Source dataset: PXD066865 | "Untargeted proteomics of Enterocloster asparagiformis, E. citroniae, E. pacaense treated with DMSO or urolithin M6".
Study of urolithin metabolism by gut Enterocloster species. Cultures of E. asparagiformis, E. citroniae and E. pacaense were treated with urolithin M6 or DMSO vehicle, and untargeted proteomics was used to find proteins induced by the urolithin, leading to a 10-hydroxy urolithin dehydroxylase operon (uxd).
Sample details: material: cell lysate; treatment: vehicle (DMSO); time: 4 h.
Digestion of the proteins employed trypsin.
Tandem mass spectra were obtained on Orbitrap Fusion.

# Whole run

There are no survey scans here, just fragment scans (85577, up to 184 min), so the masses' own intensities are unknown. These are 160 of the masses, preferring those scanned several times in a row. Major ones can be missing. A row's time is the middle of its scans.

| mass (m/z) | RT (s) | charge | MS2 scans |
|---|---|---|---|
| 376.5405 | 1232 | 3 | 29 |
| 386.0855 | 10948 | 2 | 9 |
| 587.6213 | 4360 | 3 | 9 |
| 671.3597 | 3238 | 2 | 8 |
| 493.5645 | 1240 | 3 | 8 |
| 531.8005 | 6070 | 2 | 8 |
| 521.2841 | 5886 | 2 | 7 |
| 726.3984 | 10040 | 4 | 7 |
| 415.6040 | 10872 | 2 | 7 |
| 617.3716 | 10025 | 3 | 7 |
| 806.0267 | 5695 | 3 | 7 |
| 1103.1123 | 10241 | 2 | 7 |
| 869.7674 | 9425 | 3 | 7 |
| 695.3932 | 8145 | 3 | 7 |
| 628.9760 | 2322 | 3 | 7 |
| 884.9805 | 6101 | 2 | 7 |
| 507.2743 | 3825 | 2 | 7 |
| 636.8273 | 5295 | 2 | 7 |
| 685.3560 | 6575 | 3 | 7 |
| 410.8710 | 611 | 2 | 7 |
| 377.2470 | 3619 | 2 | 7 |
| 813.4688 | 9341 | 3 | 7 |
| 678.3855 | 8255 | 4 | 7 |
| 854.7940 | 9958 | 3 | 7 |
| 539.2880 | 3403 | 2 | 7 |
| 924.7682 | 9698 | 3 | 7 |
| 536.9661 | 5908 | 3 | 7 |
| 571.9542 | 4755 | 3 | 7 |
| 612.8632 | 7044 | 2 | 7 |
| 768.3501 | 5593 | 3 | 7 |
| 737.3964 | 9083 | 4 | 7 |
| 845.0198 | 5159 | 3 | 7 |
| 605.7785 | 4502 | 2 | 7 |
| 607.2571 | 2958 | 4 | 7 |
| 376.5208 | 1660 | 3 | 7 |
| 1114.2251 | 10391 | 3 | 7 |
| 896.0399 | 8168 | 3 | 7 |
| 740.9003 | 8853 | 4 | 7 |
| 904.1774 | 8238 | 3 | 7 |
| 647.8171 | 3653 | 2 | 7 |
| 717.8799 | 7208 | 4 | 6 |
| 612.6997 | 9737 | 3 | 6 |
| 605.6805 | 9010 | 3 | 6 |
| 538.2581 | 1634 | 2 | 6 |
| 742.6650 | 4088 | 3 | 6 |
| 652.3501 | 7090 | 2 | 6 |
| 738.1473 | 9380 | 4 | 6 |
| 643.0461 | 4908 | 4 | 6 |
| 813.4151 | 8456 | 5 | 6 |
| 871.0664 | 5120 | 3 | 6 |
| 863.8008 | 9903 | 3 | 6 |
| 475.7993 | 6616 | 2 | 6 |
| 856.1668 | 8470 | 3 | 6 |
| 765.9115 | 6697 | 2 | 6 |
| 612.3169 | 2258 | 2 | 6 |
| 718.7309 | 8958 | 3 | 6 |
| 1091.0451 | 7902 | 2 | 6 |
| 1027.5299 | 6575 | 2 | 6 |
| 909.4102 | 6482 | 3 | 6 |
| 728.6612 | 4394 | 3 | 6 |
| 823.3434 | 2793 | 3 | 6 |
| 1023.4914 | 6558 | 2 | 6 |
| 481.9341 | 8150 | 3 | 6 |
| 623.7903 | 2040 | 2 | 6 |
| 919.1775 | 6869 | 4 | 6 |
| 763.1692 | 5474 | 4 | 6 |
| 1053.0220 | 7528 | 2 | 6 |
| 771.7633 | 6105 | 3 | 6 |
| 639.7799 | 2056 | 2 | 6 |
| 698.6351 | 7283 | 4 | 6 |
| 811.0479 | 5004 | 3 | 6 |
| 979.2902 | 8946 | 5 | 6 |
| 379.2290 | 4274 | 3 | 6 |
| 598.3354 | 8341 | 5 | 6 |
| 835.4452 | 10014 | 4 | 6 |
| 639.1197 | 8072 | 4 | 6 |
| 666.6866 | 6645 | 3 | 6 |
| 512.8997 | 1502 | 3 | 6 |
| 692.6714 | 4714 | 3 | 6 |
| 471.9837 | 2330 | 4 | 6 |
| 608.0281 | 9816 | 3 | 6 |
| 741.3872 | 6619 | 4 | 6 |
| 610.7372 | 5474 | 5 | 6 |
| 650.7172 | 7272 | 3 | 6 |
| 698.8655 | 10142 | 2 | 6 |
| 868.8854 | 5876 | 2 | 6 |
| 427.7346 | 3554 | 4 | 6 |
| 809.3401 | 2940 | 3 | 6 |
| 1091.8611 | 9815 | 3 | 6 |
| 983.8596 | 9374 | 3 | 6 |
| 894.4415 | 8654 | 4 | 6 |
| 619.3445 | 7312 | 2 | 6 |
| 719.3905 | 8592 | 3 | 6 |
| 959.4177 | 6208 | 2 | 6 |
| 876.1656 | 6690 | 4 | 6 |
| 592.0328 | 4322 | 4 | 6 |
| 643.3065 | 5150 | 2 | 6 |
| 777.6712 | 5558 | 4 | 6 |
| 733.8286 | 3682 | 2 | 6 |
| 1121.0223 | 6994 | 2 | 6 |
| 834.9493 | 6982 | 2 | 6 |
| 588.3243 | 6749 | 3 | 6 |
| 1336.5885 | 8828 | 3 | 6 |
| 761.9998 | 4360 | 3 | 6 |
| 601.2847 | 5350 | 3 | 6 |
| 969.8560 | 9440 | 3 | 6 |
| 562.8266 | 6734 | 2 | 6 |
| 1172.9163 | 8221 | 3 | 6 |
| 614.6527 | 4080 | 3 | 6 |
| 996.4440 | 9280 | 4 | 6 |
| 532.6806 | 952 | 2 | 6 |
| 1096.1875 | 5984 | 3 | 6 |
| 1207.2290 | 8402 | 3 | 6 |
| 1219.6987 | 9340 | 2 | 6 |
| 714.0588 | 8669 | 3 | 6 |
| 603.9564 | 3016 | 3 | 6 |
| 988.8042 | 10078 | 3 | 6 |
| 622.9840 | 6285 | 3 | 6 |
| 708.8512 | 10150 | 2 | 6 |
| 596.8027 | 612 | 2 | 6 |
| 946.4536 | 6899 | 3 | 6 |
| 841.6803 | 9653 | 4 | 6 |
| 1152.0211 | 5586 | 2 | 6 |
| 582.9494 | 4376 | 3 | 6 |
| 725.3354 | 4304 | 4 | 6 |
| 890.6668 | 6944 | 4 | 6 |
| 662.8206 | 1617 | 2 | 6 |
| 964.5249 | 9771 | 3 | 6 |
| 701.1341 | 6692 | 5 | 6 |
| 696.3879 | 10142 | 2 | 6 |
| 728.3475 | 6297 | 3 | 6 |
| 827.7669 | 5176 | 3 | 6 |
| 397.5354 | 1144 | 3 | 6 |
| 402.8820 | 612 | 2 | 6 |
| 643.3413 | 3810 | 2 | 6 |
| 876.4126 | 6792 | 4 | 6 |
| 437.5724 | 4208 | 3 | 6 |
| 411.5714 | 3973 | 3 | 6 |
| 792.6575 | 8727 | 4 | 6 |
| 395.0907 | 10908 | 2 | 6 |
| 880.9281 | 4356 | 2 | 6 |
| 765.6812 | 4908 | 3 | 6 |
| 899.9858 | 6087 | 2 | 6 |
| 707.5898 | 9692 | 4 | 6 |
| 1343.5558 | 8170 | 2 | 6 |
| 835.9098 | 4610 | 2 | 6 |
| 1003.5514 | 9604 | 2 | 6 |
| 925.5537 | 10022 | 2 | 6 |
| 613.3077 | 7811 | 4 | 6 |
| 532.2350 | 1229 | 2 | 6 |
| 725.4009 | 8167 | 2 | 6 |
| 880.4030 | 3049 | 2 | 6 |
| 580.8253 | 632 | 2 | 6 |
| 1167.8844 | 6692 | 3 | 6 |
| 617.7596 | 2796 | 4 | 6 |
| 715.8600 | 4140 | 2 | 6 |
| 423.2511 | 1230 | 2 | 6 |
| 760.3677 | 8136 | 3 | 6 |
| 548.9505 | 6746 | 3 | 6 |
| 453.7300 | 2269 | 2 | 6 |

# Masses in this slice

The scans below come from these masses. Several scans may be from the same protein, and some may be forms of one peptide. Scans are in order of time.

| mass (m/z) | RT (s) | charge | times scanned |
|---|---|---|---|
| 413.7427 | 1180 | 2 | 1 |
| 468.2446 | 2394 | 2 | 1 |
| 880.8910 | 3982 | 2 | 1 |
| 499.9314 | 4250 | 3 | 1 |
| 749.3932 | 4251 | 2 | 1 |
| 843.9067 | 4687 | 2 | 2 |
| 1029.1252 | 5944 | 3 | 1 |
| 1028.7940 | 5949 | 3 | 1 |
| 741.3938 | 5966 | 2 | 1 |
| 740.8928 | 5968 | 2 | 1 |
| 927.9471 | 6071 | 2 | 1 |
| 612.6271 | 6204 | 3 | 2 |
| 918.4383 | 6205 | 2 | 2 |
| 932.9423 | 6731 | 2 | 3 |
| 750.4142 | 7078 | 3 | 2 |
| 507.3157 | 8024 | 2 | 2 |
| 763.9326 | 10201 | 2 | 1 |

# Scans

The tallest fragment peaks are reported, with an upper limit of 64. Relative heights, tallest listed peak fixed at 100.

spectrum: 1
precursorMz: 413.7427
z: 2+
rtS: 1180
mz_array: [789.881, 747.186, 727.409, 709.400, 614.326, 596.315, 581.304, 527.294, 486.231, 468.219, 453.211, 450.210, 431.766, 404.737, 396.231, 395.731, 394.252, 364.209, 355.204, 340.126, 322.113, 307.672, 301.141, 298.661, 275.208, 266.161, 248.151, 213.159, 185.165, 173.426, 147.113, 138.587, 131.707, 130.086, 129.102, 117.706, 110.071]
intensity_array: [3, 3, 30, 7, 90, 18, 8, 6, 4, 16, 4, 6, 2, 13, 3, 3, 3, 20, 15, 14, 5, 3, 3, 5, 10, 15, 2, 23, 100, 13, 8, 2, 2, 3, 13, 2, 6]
Matched peaks: y1 (147.113); y2 (275.208); y4 (527.294); y5 (614.326); y6 (727.409); y6^2 (364.209); b2 (213.159); y1-H2O (129.102); y1-NH3 (130.086); y5-H2O (596.315); y5-H2O^2 (298.661); y6-H2O (709.400); y6-H2O^2 (355.204); a2 (185.165); parent-H2O^2 (404.737); int. HK (266.161); int. SDH-H2O (322.113); int. SDH (340.126); int. LSDH (453.211); int. SDHK (468.219); imm(H) (110.071)
Best hit: VLSDHKK
Match confidence: highly likely
Close rivals: none

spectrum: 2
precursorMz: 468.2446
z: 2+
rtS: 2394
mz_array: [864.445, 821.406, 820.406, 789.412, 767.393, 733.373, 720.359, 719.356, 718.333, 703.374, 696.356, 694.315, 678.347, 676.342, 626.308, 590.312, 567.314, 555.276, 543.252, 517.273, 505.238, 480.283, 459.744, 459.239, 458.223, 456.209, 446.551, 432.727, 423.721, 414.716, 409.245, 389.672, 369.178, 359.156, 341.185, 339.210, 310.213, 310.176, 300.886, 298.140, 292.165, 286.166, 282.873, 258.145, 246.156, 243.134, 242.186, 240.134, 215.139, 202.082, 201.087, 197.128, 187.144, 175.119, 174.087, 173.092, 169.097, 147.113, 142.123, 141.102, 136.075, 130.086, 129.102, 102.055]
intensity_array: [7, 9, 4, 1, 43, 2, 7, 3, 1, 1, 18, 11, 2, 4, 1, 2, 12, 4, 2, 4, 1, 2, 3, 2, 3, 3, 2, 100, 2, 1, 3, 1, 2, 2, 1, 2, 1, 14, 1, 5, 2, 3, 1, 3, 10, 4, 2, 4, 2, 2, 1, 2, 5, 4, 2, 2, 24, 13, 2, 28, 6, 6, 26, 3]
Matched peaks: y1 (147.113); y2 (310.176); y3 (409.245); y4 (480.283); y5 (567.314); y6 (696.356); y7 (767.393); y8 (864.445); y8^2 (432.727); b2 (169.097); b3 (240.134); b4 (369.178); b5 (456.209); b7 (626.308); y1-H2O (129.102); y1-NH3 (130.086); y2-H2O (292.165); y6-H2O (678.347); y8-H2O^2 (423.721); a2 (141.102); parent-H2O^2 (459.239); int. AE-CO (173.092); int. AE (201.087); int. SAV (258.145); int. PAE (298.140); int. AESA (359.156); int. PAESAV (555.276); imm(E) (102.055); imm(Y) (136.075)
Best hit: APAESAVYK
Match confidence: almost certain
Close rivals: none

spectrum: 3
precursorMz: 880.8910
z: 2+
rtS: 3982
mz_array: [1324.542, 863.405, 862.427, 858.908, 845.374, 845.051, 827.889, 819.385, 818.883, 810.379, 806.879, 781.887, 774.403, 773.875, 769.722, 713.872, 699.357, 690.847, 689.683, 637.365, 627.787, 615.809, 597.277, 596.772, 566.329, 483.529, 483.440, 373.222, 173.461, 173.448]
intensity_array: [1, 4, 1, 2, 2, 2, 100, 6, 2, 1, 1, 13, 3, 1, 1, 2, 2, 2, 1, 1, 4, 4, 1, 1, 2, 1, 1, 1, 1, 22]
Matched peaks: none made
Best hit: no reliable match

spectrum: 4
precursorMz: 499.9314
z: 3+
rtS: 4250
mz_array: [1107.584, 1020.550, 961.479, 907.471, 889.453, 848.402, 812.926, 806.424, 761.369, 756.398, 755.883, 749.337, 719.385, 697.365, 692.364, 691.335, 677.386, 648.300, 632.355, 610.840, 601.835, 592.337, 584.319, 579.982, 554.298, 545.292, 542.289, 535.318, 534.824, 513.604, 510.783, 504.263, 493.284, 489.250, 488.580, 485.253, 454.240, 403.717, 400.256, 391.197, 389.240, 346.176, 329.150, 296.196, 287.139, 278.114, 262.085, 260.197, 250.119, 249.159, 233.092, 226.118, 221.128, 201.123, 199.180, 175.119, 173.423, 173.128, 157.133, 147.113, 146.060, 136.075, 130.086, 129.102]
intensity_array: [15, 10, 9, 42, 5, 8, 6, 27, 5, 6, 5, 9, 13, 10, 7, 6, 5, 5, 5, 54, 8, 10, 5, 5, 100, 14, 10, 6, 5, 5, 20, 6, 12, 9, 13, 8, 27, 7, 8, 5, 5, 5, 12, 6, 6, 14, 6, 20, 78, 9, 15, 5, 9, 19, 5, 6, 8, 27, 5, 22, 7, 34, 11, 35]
Matched peaks: y1 (147.113); y2 (260.197); y3 (389.240); y4 (504.263); y5 (632.355); y7 (806.424); y7^2 (403.717); y8 (907.471); y8^2 (454.240); y9 (1020.550); y9^2 (510.783); y10 (1107.584); y10^2 (554.298); y11^2 (610.840); b2 (278.114); b3 (391.197); b6 (692.364); y1-H2O (129.102); y1-NH3 (130.086); y8-H2O (889.453); y10-H2O^2 (545.292); y11-H2O^2 (601.835); b9-NH3^2 (489.250); a2 (250.119); int. IS-CO (173.128); int. IS (201.123); imm(Y) (136.075)
Best hit: NYISLTSSKDELK
Match confidence: almost certain
Close rivals: none

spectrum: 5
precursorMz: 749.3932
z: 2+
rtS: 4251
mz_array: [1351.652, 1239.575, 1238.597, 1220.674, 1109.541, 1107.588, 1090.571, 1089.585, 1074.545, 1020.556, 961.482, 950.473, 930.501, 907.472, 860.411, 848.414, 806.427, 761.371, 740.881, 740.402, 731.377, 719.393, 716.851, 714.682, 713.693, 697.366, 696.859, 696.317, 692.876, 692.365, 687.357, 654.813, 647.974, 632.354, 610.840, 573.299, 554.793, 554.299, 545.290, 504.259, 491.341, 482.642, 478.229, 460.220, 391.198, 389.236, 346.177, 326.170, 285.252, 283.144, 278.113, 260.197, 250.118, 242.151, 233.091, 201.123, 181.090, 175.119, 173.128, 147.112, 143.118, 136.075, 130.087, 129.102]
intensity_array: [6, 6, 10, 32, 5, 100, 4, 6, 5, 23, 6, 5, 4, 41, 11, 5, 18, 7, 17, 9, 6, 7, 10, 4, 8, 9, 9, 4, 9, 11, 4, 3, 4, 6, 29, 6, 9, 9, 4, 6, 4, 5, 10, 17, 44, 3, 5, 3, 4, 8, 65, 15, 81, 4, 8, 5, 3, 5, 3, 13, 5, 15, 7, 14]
The same neutral mass as scan 4, at another charge and at about the same time. Shared peaks include that scan's y3, y5, y7, y8, y9, y10, y10^2 and y11^2.
Matched peaks: y1 (147.112); y2 (260.197); y3 (389.236); y5 (632.354); y6 (719.393); y7 (806.427); y8 (907.472); y9 (1020.556); y10 (1107.588); y10^2 (554.299); y11 (1220.674); y11^2 (610.840); b2 (278.113); b3 (391.198); b4 (478.229); b6 (692.365); b10 (1109.541); b11 (1238.597); y1-H2O (129.102); y1-NH3 (130.087); y10-H2O (1089.585); y10-NH3 (1090.571); y10-H2O^2 (545.290); b4-H2O (460.220); b5-H2O (573.299); b8-H2O (848.414); a2 (250.118); parent-NH3^2 (740.881); int. IS-CO (173.128); int. IS (201.123); imm(Y) (136.075)
Best hit: NYISLTSSKDELK
Match confidence: almost certain
Close rivals: none

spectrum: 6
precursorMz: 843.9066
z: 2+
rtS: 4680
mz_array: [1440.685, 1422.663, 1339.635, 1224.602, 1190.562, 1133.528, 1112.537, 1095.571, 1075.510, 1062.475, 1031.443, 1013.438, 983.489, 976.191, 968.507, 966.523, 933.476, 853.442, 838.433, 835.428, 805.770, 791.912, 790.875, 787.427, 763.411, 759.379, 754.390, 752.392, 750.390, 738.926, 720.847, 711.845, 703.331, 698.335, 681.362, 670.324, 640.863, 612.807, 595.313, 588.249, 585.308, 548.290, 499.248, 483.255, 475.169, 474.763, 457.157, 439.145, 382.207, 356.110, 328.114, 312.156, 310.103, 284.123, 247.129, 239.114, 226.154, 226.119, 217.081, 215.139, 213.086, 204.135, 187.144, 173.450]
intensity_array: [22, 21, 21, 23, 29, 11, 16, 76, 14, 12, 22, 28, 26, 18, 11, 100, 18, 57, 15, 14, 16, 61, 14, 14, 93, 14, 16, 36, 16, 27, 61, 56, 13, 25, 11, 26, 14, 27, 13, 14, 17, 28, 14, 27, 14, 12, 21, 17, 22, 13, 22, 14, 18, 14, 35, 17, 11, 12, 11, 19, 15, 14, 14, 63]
Matched peaks: y2 (247.129); b2 (226.154); b4 (483.255); b6 (681.362); b7 (752.392); b8 (853.442); b9 (966.523); b10 (1095.571); b10^2 (548.290); b11 (1224.602); b11^2 (612.807); b12 (1339.635); b12^2 (670.324); b13 (1440.685); b13^2 (720.847); b8-H2O (835.428); b9-H2O^2 (474.763); b13-H2O (1422.663); b13-H2O^2 (711.845); int. TI-CO (187.144); int. TI (215.139); int. DT (217.081); int. PQ (226.119); int. EEDT (475.169)
Best hit: KPQEPTATIEEDTLD
Match confidence: almost certain
Close rivals: none

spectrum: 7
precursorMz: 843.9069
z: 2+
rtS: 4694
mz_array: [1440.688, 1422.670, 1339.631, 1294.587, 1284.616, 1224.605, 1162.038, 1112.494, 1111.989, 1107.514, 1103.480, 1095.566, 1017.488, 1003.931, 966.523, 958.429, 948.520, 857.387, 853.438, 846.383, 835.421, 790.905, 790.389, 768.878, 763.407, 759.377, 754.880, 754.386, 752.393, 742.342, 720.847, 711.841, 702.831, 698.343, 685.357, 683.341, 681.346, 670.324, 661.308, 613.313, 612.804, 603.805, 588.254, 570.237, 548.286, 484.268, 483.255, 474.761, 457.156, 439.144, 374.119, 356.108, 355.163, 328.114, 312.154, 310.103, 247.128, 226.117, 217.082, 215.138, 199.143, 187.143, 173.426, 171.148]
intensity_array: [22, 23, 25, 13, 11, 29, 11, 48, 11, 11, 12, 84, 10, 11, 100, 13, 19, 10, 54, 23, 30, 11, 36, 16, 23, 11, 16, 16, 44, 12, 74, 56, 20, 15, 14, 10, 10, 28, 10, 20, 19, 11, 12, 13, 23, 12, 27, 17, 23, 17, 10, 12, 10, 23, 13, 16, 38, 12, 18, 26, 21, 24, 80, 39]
The same precursor as scan 6 and at about the same time. The peaks in common include that scan's b10^2, b11, b11^2, b12, b12^2, b13, b13^2 and y2.
Matched peaks: y2 (247.128); y10 (1107.514); b4 (483.255); b6 (681.346); b7 (752.393); b8 (853.438); b9 (966.523); b10 (1095.566); b10^2 (548.286); b11 (1224.605); b11^2 (612.804); b12 (1339.631); b12^2 (670.324); b13 (1440.688); b13^2 (720.847); b8-H2O (835.421); b9-H2O (948.520); b9-H2O^2 (474.761); b11-H2O^2 (603.805); b12-H2O^2 (661.308); b13-H2O (1422.670); b13-H2O^2 (711.841); b14-NH3^2 (768.878); int. TI-CO (187.143); int. TI (215.138); int. DT (217.082); int. PQ (226.117); int. PQE (355.163); int. EED-H2O (356.108); int. EED (374.119)
Best hit: KPQEPTATIEEDTLD
Match confidence: almost certain
Close rivals: none

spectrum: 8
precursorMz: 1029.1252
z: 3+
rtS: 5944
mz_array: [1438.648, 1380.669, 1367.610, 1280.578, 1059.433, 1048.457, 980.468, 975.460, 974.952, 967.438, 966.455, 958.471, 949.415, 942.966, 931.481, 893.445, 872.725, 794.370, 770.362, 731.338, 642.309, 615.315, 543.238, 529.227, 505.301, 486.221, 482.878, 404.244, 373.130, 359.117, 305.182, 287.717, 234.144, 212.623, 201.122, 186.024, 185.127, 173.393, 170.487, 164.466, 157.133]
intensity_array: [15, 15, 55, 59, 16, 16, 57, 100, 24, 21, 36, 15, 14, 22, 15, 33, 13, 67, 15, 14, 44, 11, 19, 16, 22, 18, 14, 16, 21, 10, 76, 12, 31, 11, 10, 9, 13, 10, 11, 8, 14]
Matched peaks: y2 (234.144); y3 (305.182); y4 (404.244); y5 (505.301); y7 (794.370); y8 (893.445); y9 (980.468); y12 (1280.578); y13 (1367.610); y14 (1438.648); b2 (185.127); b5 (486.221); b6 (543.238); b7 (642.309); b8 (770.362); b10 (1048.457); a2 (157.133); int. TV (201.122); int. DDAG (359.117)
Best hit: ALDDAGVQYDLDQQNASGDQSVC[+58.0055]QTVASK with an M+1 precursor
Match confidence: about even
Close rivals: ALDDAGVQYDLDQQN[+0.9840]ASGDQSVC[+58.0055]QTVASK [less likely]; ALDDAGVQYDLDQ[+0.9840]QNASGDQSVC[+58.0055]QTVASK [less likely]; ALDDAGVQYDLDQQ[+0.9840]NASGDQSVC[+58.0055]QTVASK [less likely]
The 1 Da shift has two readings: isotope or deamidation.

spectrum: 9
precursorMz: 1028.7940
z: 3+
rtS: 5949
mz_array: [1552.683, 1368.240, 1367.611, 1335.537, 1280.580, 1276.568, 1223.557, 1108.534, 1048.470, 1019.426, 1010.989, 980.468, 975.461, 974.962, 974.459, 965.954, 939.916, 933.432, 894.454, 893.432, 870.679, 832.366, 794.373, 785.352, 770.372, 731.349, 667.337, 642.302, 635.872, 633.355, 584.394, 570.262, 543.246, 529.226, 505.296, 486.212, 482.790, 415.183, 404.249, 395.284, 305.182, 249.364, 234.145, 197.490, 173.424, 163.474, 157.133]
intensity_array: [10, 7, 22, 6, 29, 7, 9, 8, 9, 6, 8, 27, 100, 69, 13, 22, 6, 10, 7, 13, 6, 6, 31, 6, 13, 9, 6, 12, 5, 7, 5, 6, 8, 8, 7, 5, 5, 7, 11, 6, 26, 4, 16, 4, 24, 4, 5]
Matched peaks: y2 (234.145); y3 (305.182); y4 (404.249); y5 (505.296); y6 (633.355); y7 (794.373); y8 (893.432); y9 (980.468); y10 (1108.534); y11 (1223.557); y12 (1280.580); y13 (1367.611); y15 (1552.683); b4 (415.183); b5 (486.212); b6 (543.246); b7 (642.302); b8 (770.372); b9 (933.432); b10 (1048.470); b12 (1276.568); y16-NH3^2 (832.366); a2 (157.133)
Best hit: ALDDAGVQYDLDQQNASGDQSVC[+58.0055]QTVASK
Match confidence: highly likely
Close rivals: none

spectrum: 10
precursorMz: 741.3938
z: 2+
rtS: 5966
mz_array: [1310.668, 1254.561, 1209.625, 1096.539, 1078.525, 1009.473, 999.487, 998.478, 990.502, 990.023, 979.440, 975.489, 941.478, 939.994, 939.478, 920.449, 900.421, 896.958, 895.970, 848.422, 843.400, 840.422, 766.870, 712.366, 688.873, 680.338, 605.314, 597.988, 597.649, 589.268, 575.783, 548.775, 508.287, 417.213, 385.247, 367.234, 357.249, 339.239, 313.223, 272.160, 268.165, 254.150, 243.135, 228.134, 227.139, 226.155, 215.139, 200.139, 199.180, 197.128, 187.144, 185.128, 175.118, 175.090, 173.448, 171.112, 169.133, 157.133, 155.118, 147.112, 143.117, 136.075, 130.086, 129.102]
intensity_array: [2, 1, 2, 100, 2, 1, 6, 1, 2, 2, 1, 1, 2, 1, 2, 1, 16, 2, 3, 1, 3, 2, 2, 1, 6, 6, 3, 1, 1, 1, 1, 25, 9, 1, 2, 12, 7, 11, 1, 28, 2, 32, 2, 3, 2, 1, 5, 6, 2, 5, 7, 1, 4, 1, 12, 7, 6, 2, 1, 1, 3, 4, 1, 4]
Matched peaks: y1 (175.118); y4 (508.287); y6 (680.338); y7 (843.400); y8 (900.421); y9 (999.487); y10 (1096.539); y10^2 (548.775); y11 (1209.625); y11^2 (605.314); y12 (1310.668); b2 (171.112); b3 (272.160); b4 (385.247); y10-H2O (1078.525); b3-H2O (254.150); b4-H2O (367.234); a2 (143.117); a4 (357.249); int. PV-CO (169.133); int. TI-CO (187.144); int. PV (197.128); int. TI (215.139); int. PVGY (417.213); imm(Y) (136.075)
Best hit: VATIPVGYGDGYLR with an M+1 precursor
Match confidence: almost certain
Close rivals: none

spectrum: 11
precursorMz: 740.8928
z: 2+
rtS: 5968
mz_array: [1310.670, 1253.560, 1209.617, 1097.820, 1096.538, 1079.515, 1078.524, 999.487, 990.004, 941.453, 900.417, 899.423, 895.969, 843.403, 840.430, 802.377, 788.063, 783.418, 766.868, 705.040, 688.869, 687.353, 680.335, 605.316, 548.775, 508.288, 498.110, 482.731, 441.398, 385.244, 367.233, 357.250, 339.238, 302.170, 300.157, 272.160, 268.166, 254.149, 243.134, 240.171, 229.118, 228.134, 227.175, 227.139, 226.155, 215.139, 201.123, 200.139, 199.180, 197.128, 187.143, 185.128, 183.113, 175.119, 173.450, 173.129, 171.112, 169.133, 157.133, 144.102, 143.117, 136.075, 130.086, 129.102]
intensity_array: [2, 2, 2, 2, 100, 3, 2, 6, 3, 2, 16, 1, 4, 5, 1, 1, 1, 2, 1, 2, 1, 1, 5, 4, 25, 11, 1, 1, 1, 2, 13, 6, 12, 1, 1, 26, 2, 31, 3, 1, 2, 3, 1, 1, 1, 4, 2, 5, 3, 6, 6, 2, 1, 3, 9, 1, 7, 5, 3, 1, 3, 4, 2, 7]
Matched peaks: y1 (175.119); y4 (508.288); y6 (680.335); y7 (843.403); y8 (900.417); y9 (999.487); y10 (1096.538); y10^2 (548.775); y11 (1209.617); y11^2 (605.316); y12 (1310.670); b2 (171.112); b3 (272.160); b4 (385.244); y10-H2O (1078.524); y10-NH3 (1079.515); b3-H2O (254.149); b4-H2O (367.233); a2 (143.117); a4 (357.250); int. PV-CO (169.133); int. TI-CO (187.143); int. PV (197.128); int. TI (215.139); imm(Y) (136.075)
Best hit: VATIPVGYGDGYLR
Match confidence: almost certain
Close rivals: none

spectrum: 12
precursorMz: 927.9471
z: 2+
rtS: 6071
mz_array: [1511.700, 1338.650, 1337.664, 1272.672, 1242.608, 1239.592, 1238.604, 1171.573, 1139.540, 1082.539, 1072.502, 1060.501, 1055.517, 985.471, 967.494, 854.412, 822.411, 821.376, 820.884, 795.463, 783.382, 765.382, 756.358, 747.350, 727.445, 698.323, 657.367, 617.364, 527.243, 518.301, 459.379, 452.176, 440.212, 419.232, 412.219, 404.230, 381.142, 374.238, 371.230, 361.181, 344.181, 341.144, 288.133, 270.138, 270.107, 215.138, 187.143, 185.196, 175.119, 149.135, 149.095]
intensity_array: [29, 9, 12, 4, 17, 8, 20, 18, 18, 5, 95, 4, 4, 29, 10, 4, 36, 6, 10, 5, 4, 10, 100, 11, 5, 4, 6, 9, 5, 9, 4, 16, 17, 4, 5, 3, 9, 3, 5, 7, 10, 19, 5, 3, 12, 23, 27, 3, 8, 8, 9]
Matched peaks: y1 (175.119); y3 (361.181); y7 (765.382); y8 (822.411); y9 (985.471); y10 (1072.502); y11 (1171.573); y12 (1242.608); y15 (1511.700); y15^2 (756.358); y16^2 (820.884); b2 (215.138); b3 (344.181); b8 (783.382); y15-H2O^2 (747.350); a2 (187.143); int. PGD (270.107); int. PGDA (341.144); int. PGDAV (440.212); int. PGDAVS (527.243)
Best hit: TIEPGDAVSYGGTFVADR
Match confidence: almost certain
Close rivals: none

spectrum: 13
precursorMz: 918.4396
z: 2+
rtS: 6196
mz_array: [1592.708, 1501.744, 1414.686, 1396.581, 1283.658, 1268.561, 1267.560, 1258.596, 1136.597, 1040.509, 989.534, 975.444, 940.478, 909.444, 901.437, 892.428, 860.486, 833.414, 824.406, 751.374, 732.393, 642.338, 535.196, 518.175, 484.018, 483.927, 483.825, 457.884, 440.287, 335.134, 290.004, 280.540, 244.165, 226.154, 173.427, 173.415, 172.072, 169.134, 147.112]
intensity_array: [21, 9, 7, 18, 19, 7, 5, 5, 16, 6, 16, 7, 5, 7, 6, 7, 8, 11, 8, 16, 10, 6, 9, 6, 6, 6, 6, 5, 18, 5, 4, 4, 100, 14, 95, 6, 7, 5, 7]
Matched peaks: y1 (147.112); y2 (244.165); y4 (440.287); y6 (732.393); y7 (860.486); y8 (989.534); y9 (1136.597); y10 (1283.658); y10^2 (642.338); y11 (1414.686); y12 (1501.744); y12^2 (751.374); b2 (172.072); b3 (335.134); b10 (1267.560); b11 (1396.581); b13 (1592.708); y2-H2O (226.154); y13-NH3^2 (824.406); b5-H2O (535.196); parent-H2O^2 (909.444); b10 13C (1268.561)
Best hit: GNYSMFFEKYEPVPK
Match confidence: almost certain
Close rivals: none

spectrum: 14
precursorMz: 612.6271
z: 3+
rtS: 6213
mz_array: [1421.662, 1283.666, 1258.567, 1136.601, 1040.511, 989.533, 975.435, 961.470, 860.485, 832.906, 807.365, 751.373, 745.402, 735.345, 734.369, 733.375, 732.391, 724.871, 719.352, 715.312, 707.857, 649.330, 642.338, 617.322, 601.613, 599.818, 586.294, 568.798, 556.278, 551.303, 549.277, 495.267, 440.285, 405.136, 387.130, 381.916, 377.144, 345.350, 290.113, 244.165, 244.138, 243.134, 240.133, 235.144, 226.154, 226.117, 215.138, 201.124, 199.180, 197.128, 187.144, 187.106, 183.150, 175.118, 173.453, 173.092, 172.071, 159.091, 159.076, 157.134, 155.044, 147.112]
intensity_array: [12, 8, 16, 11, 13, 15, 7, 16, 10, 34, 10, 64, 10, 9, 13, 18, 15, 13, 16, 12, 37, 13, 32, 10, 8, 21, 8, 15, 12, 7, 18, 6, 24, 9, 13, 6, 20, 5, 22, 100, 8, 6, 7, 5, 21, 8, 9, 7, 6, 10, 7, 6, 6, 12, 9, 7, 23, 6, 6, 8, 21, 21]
The same neutral mass as scan 13, at another charge and at about the same time. The peaks in common include scan 13's y4, y6, y7, y8, y9, y10, y10^2 and y12^2.
Matched peaks: y1 (147.112); y2 (244.165); y4 (440.285); y6 (732.391); y7 (860.485); y8 (989.533); y8^2 (495.267); y9 (1136.601); y9^2 (568.798); y10 (1283.666); y10^2 (642.338); y11^2 (707.857); y12^2 (751.373); y13^2 (832.906); b2 (172.071); y2-H2O (226.154); b2-NH3 (155.044); b4-NH3 (405.136); int. PV (197.128)
Best hit: GNYSMFFEKYEPVPK
Match confidence: almost certain
Close rivals: none

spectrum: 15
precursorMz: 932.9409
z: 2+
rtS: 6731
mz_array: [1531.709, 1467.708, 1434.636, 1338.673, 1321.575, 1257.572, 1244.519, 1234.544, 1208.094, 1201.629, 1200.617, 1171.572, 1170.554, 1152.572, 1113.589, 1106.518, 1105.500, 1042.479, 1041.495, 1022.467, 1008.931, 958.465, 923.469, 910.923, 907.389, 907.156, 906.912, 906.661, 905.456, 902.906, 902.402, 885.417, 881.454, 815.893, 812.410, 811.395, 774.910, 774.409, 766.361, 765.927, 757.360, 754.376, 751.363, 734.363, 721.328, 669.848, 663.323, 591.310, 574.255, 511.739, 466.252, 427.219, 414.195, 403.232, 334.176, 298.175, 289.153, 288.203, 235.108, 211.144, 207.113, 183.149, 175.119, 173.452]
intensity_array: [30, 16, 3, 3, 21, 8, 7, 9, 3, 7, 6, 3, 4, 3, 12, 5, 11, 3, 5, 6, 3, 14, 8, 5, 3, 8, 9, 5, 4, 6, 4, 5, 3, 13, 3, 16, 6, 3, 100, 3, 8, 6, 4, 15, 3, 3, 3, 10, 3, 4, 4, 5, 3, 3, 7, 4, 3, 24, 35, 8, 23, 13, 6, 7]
Matched peaks: y1 (175.119); y2 (288.203); y3 (403.232); y5 (591.310); y6 (754.376); y7 (811.395); y8 (958.465); y9 (1105.500); y10 (1234.544); y11 (1321.575); y13 (1531.709); y13^2 (766.361); y14^2 (815.893); b2 (235.108); b3 (334.176); y9-CH4SO (1041.495); y11-CH4SO (1257.572); y13-CH4SO (1467.708); y13-CH4SO^2 (734.363); y13-H2O^2 (757.360); a2 (207.113); int. PL-CO (183.149); int. PL (211.144); int. PLS (298.175); int. PLSE (427.219); int. PLSEM(ox) (574.255); int. PLSEM(ox)F (721.328)
Best hit: AYVPLSEM(ox)FGYSTDLR
Match confidence: almost certain
Close rivals: none

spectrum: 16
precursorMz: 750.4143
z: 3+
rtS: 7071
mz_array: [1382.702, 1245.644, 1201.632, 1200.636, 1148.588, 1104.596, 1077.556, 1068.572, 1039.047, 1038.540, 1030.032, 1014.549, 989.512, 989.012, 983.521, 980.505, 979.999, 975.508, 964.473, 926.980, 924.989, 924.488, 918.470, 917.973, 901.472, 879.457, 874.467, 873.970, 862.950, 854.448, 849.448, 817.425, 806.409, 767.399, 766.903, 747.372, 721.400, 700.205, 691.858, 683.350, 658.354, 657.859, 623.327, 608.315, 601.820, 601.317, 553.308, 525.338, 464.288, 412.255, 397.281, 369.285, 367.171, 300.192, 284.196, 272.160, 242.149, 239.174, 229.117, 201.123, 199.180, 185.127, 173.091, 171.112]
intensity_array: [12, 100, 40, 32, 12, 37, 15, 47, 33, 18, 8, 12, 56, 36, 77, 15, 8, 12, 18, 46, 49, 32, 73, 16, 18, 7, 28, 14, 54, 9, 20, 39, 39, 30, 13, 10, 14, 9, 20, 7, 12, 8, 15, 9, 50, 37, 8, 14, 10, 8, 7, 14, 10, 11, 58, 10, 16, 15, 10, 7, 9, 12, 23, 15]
Matched peaks: y4 (464.288); y8 (849.448); y9 (964.473); y10 (1077.556); y11 (1148.588); y12 (1245.644); y12^2 (623.327); y13 (1382.702); y13^2 (691.858); y15^2 (806.409); y16^2 (862.950); y17^2 (926.980); y18^2 (983.521); y20^2 (1068.572); b2 (171.112); b3 (284.196); b4 (397.281); b5 (525.338); y14-NH3^2 (747.372); y17-H2O^2 (917.973); y17-NH3^2 (918.470); a4 (369.285); int. AL (185.127); int. LD-CO (201.123); int. LD (229.117); int. LQ (242.149); int. TQH (367.171); int. GILQ (412.255)
Best hit: IGILQLTQHPALDAANEGFIK
Match confidence: almost certain
Close rivals: none

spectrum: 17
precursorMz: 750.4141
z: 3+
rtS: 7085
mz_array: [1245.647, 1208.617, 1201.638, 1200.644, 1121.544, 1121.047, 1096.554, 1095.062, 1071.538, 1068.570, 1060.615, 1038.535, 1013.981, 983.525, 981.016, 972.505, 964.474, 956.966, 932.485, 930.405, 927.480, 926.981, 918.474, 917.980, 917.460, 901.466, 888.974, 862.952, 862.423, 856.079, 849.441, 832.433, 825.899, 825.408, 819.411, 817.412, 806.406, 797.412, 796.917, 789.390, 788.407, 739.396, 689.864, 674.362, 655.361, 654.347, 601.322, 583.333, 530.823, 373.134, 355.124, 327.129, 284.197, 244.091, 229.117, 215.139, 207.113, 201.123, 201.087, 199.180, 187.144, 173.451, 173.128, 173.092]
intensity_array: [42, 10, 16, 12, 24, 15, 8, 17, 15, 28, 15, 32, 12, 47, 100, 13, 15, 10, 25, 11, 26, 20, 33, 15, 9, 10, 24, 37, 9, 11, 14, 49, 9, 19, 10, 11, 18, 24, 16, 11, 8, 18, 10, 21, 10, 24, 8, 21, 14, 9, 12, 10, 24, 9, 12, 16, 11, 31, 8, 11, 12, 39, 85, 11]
Same precursor as scan 16 and at about the same time. The peaks in common include that scan's y8, y9, y12, y15^2, y16^2, y17^2, y18^2 and y20^2.
Matched peaks: y8 (849.441); y9 (964.474); y12 (1245.647); y15^2 (806.406); y16^2 (862.952); y17^2 (926.981); y18^2 (983.525); y20^2 (1068.570); b3 (284.197); y15-H2O^2 (797.412); y17-H2O^2 (917.980); y17-NH3^2 (918.474); y17^2 13C (927.480)
Best hit: IGILQLTQHPALDAANEGFIK
Match confidence: highly likely
Close rivals: none

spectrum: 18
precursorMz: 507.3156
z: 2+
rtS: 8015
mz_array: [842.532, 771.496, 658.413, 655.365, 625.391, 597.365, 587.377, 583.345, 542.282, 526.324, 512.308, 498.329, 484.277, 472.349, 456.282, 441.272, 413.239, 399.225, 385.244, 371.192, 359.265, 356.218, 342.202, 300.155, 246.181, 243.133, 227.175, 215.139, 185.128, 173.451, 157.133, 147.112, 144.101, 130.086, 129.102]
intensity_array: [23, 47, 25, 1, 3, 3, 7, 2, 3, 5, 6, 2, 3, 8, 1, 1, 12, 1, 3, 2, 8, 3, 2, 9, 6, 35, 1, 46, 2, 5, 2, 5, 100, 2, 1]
Matched peaks: y1 (147.112); y5 (587.377); y6 (658.413); y7 (771.496); b2 (243.133); b3 (356.218); y1-H2O (129.102); y1-NH3 (130.086); y4-H2O (456.282); a2 (215.139); int. LA-CO (157.133); int. LA (185.128); int. LL (227.175); int. ILVD (441.272)
Best hit: ELLAILVDK
Match confidence: highly likely
Close rivals: none

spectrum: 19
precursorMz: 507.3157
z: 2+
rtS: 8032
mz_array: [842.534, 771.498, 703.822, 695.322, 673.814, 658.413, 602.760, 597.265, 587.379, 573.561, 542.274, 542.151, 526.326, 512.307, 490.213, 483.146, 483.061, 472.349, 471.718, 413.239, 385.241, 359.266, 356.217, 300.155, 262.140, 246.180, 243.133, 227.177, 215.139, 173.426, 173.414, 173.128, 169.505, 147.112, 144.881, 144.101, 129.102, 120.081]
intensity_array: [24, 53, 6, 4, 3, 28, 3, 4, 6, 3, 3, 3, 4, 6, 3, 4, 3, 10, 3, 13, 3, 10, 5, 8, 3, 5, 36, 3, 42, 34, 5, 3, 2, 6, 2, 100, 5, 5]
The same precursor as scan 18 and at about the same time. The peaks in common include that scan's b2, b3, y1, y5, y6 and y7.
Matched peaks: y1 (147.112); y2 (262.140); y5 (587.379); y6 (658.413); y7 (771.498); b2 (243.133); b3 (356.217); y1-H2O (129.102); a2 (215.139)
Best hit: ELLAILVDK
Match confidence: almost certain
Close rivals: none

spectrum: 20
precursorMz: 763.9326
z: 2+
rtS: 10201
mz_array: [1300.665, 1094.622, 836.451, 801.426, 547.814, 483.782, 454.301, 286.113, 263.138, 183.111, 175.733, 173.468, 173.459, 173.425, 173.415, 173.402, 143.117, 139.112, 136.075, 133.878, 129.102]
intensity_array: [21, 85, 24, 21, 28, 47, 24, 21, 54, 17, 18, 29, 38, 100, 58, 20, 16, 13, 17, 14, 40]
Matched peaks: y2 (263.138); b5 (454.301); b11 (1094.622); b9-NH3 (836.451); a2 (143.117)
Best hit: AVGLLGNDLLQVAFP
Match confidence: about even
Close rivals: none

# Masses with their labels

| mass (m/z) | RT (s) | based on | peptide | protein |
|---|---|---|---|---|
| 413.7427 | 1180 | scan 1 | VLSDHKK | fusA |
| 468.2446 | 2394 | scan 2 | APAESAVYK | ABC transporter substrate binding protein (C0D980) |
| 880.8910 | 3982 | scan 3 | unlabelled | - |
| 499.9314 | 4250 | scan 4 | NYISLTSSKDELK | YtxH domain-containing protein (A0ABV1DBL4) |
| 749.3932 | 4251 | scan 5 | NYISLTSSKDELK | YtxH domain-containing protein (A0ABV1DBL4) |
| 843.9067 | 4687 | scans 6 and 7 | KPQEPTATIEEDTLD | YtxH domain-containing protein (A0ABV1DBL4) |
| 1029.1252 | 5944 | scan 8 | ALDDAGVQYDLDQQNASGDQSVC[+58.0055]QTVASK with an M+1 precursor (uncertain) | ABC transporter substrate binding protein (C0D980) |
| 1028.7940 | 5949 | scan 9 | ALDDAGVQYDLDQQNASGDQSVC[+58.0055]QTVASK | ABC transporter substrate binding protein (C0D980) |
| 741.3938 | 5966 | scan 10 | VATIPVGYGDGYLR with an M+1 precursor | Alanine racemase (A0ABV2G6U8) |
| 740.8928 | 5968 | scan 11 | VATIPVGYGDGYLR | Alanine racemase (A0ABV2G6U8) |
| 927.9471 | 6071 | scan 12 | TIEPGDAVSYGGTFVADR | a variant or close relative of Alanine racemase (A0ABV2G6U8) |
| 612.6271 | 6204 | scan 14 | GNYSMFFEKYEPVPK | fusA |
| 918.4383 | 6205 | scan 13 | GNYSMFFEKYEPVPK | fusA |
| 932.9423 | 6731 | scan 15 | AYVPLSEM(ox)FGYSTDLR | fusA |
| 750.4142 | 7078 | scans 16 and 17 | IGILQLTQHPALDAANEGFIK | ABC transporter substrate binding protein (C0D980) |
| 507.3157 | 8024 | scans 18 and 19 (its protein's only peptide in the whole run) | ELLAILVDK | Helix-turn-helix domain-containing protein (A0AA41FK32) (rests on one peptide) |
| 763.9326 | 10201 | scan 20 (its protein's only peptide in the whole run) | AVGLLGNDLLQVAFP (uncertain) | mtaB, if the peptide is right (rests on one peptide) |

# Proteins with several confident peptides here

- Scans 1, 13, 14 and 15: 3 peptides of Elongation factor G (fusA, A0A3E2VS62, Enterocloster citroniae). These scans cover residues 657-672, 679-693 and 699-705 of its 705 residues.
- Scans 2, 8, 9, 16 and 17: 3 peptides of ABC transporter substrate binding protein (CLOSTASPAR_05830, C0D980, [Clostridium] asparagiforme). These scans cover residues 63-121 of its 354 residues.
- Scans 4, 5, 6 and 7: 2 peptides of YtxH domain-containing protein (WMQ36_22560, A0ABV1DBL4, Enterocloster hominis). These scans cover residues 68-80 and 204-218 of its 218 residues.
- Scans 10, 11 and 12: 2 peptides of Alanine racemase (ABID13_005681, A0ABV2G6U8, Enterocloster citroniae) or of its close relatives.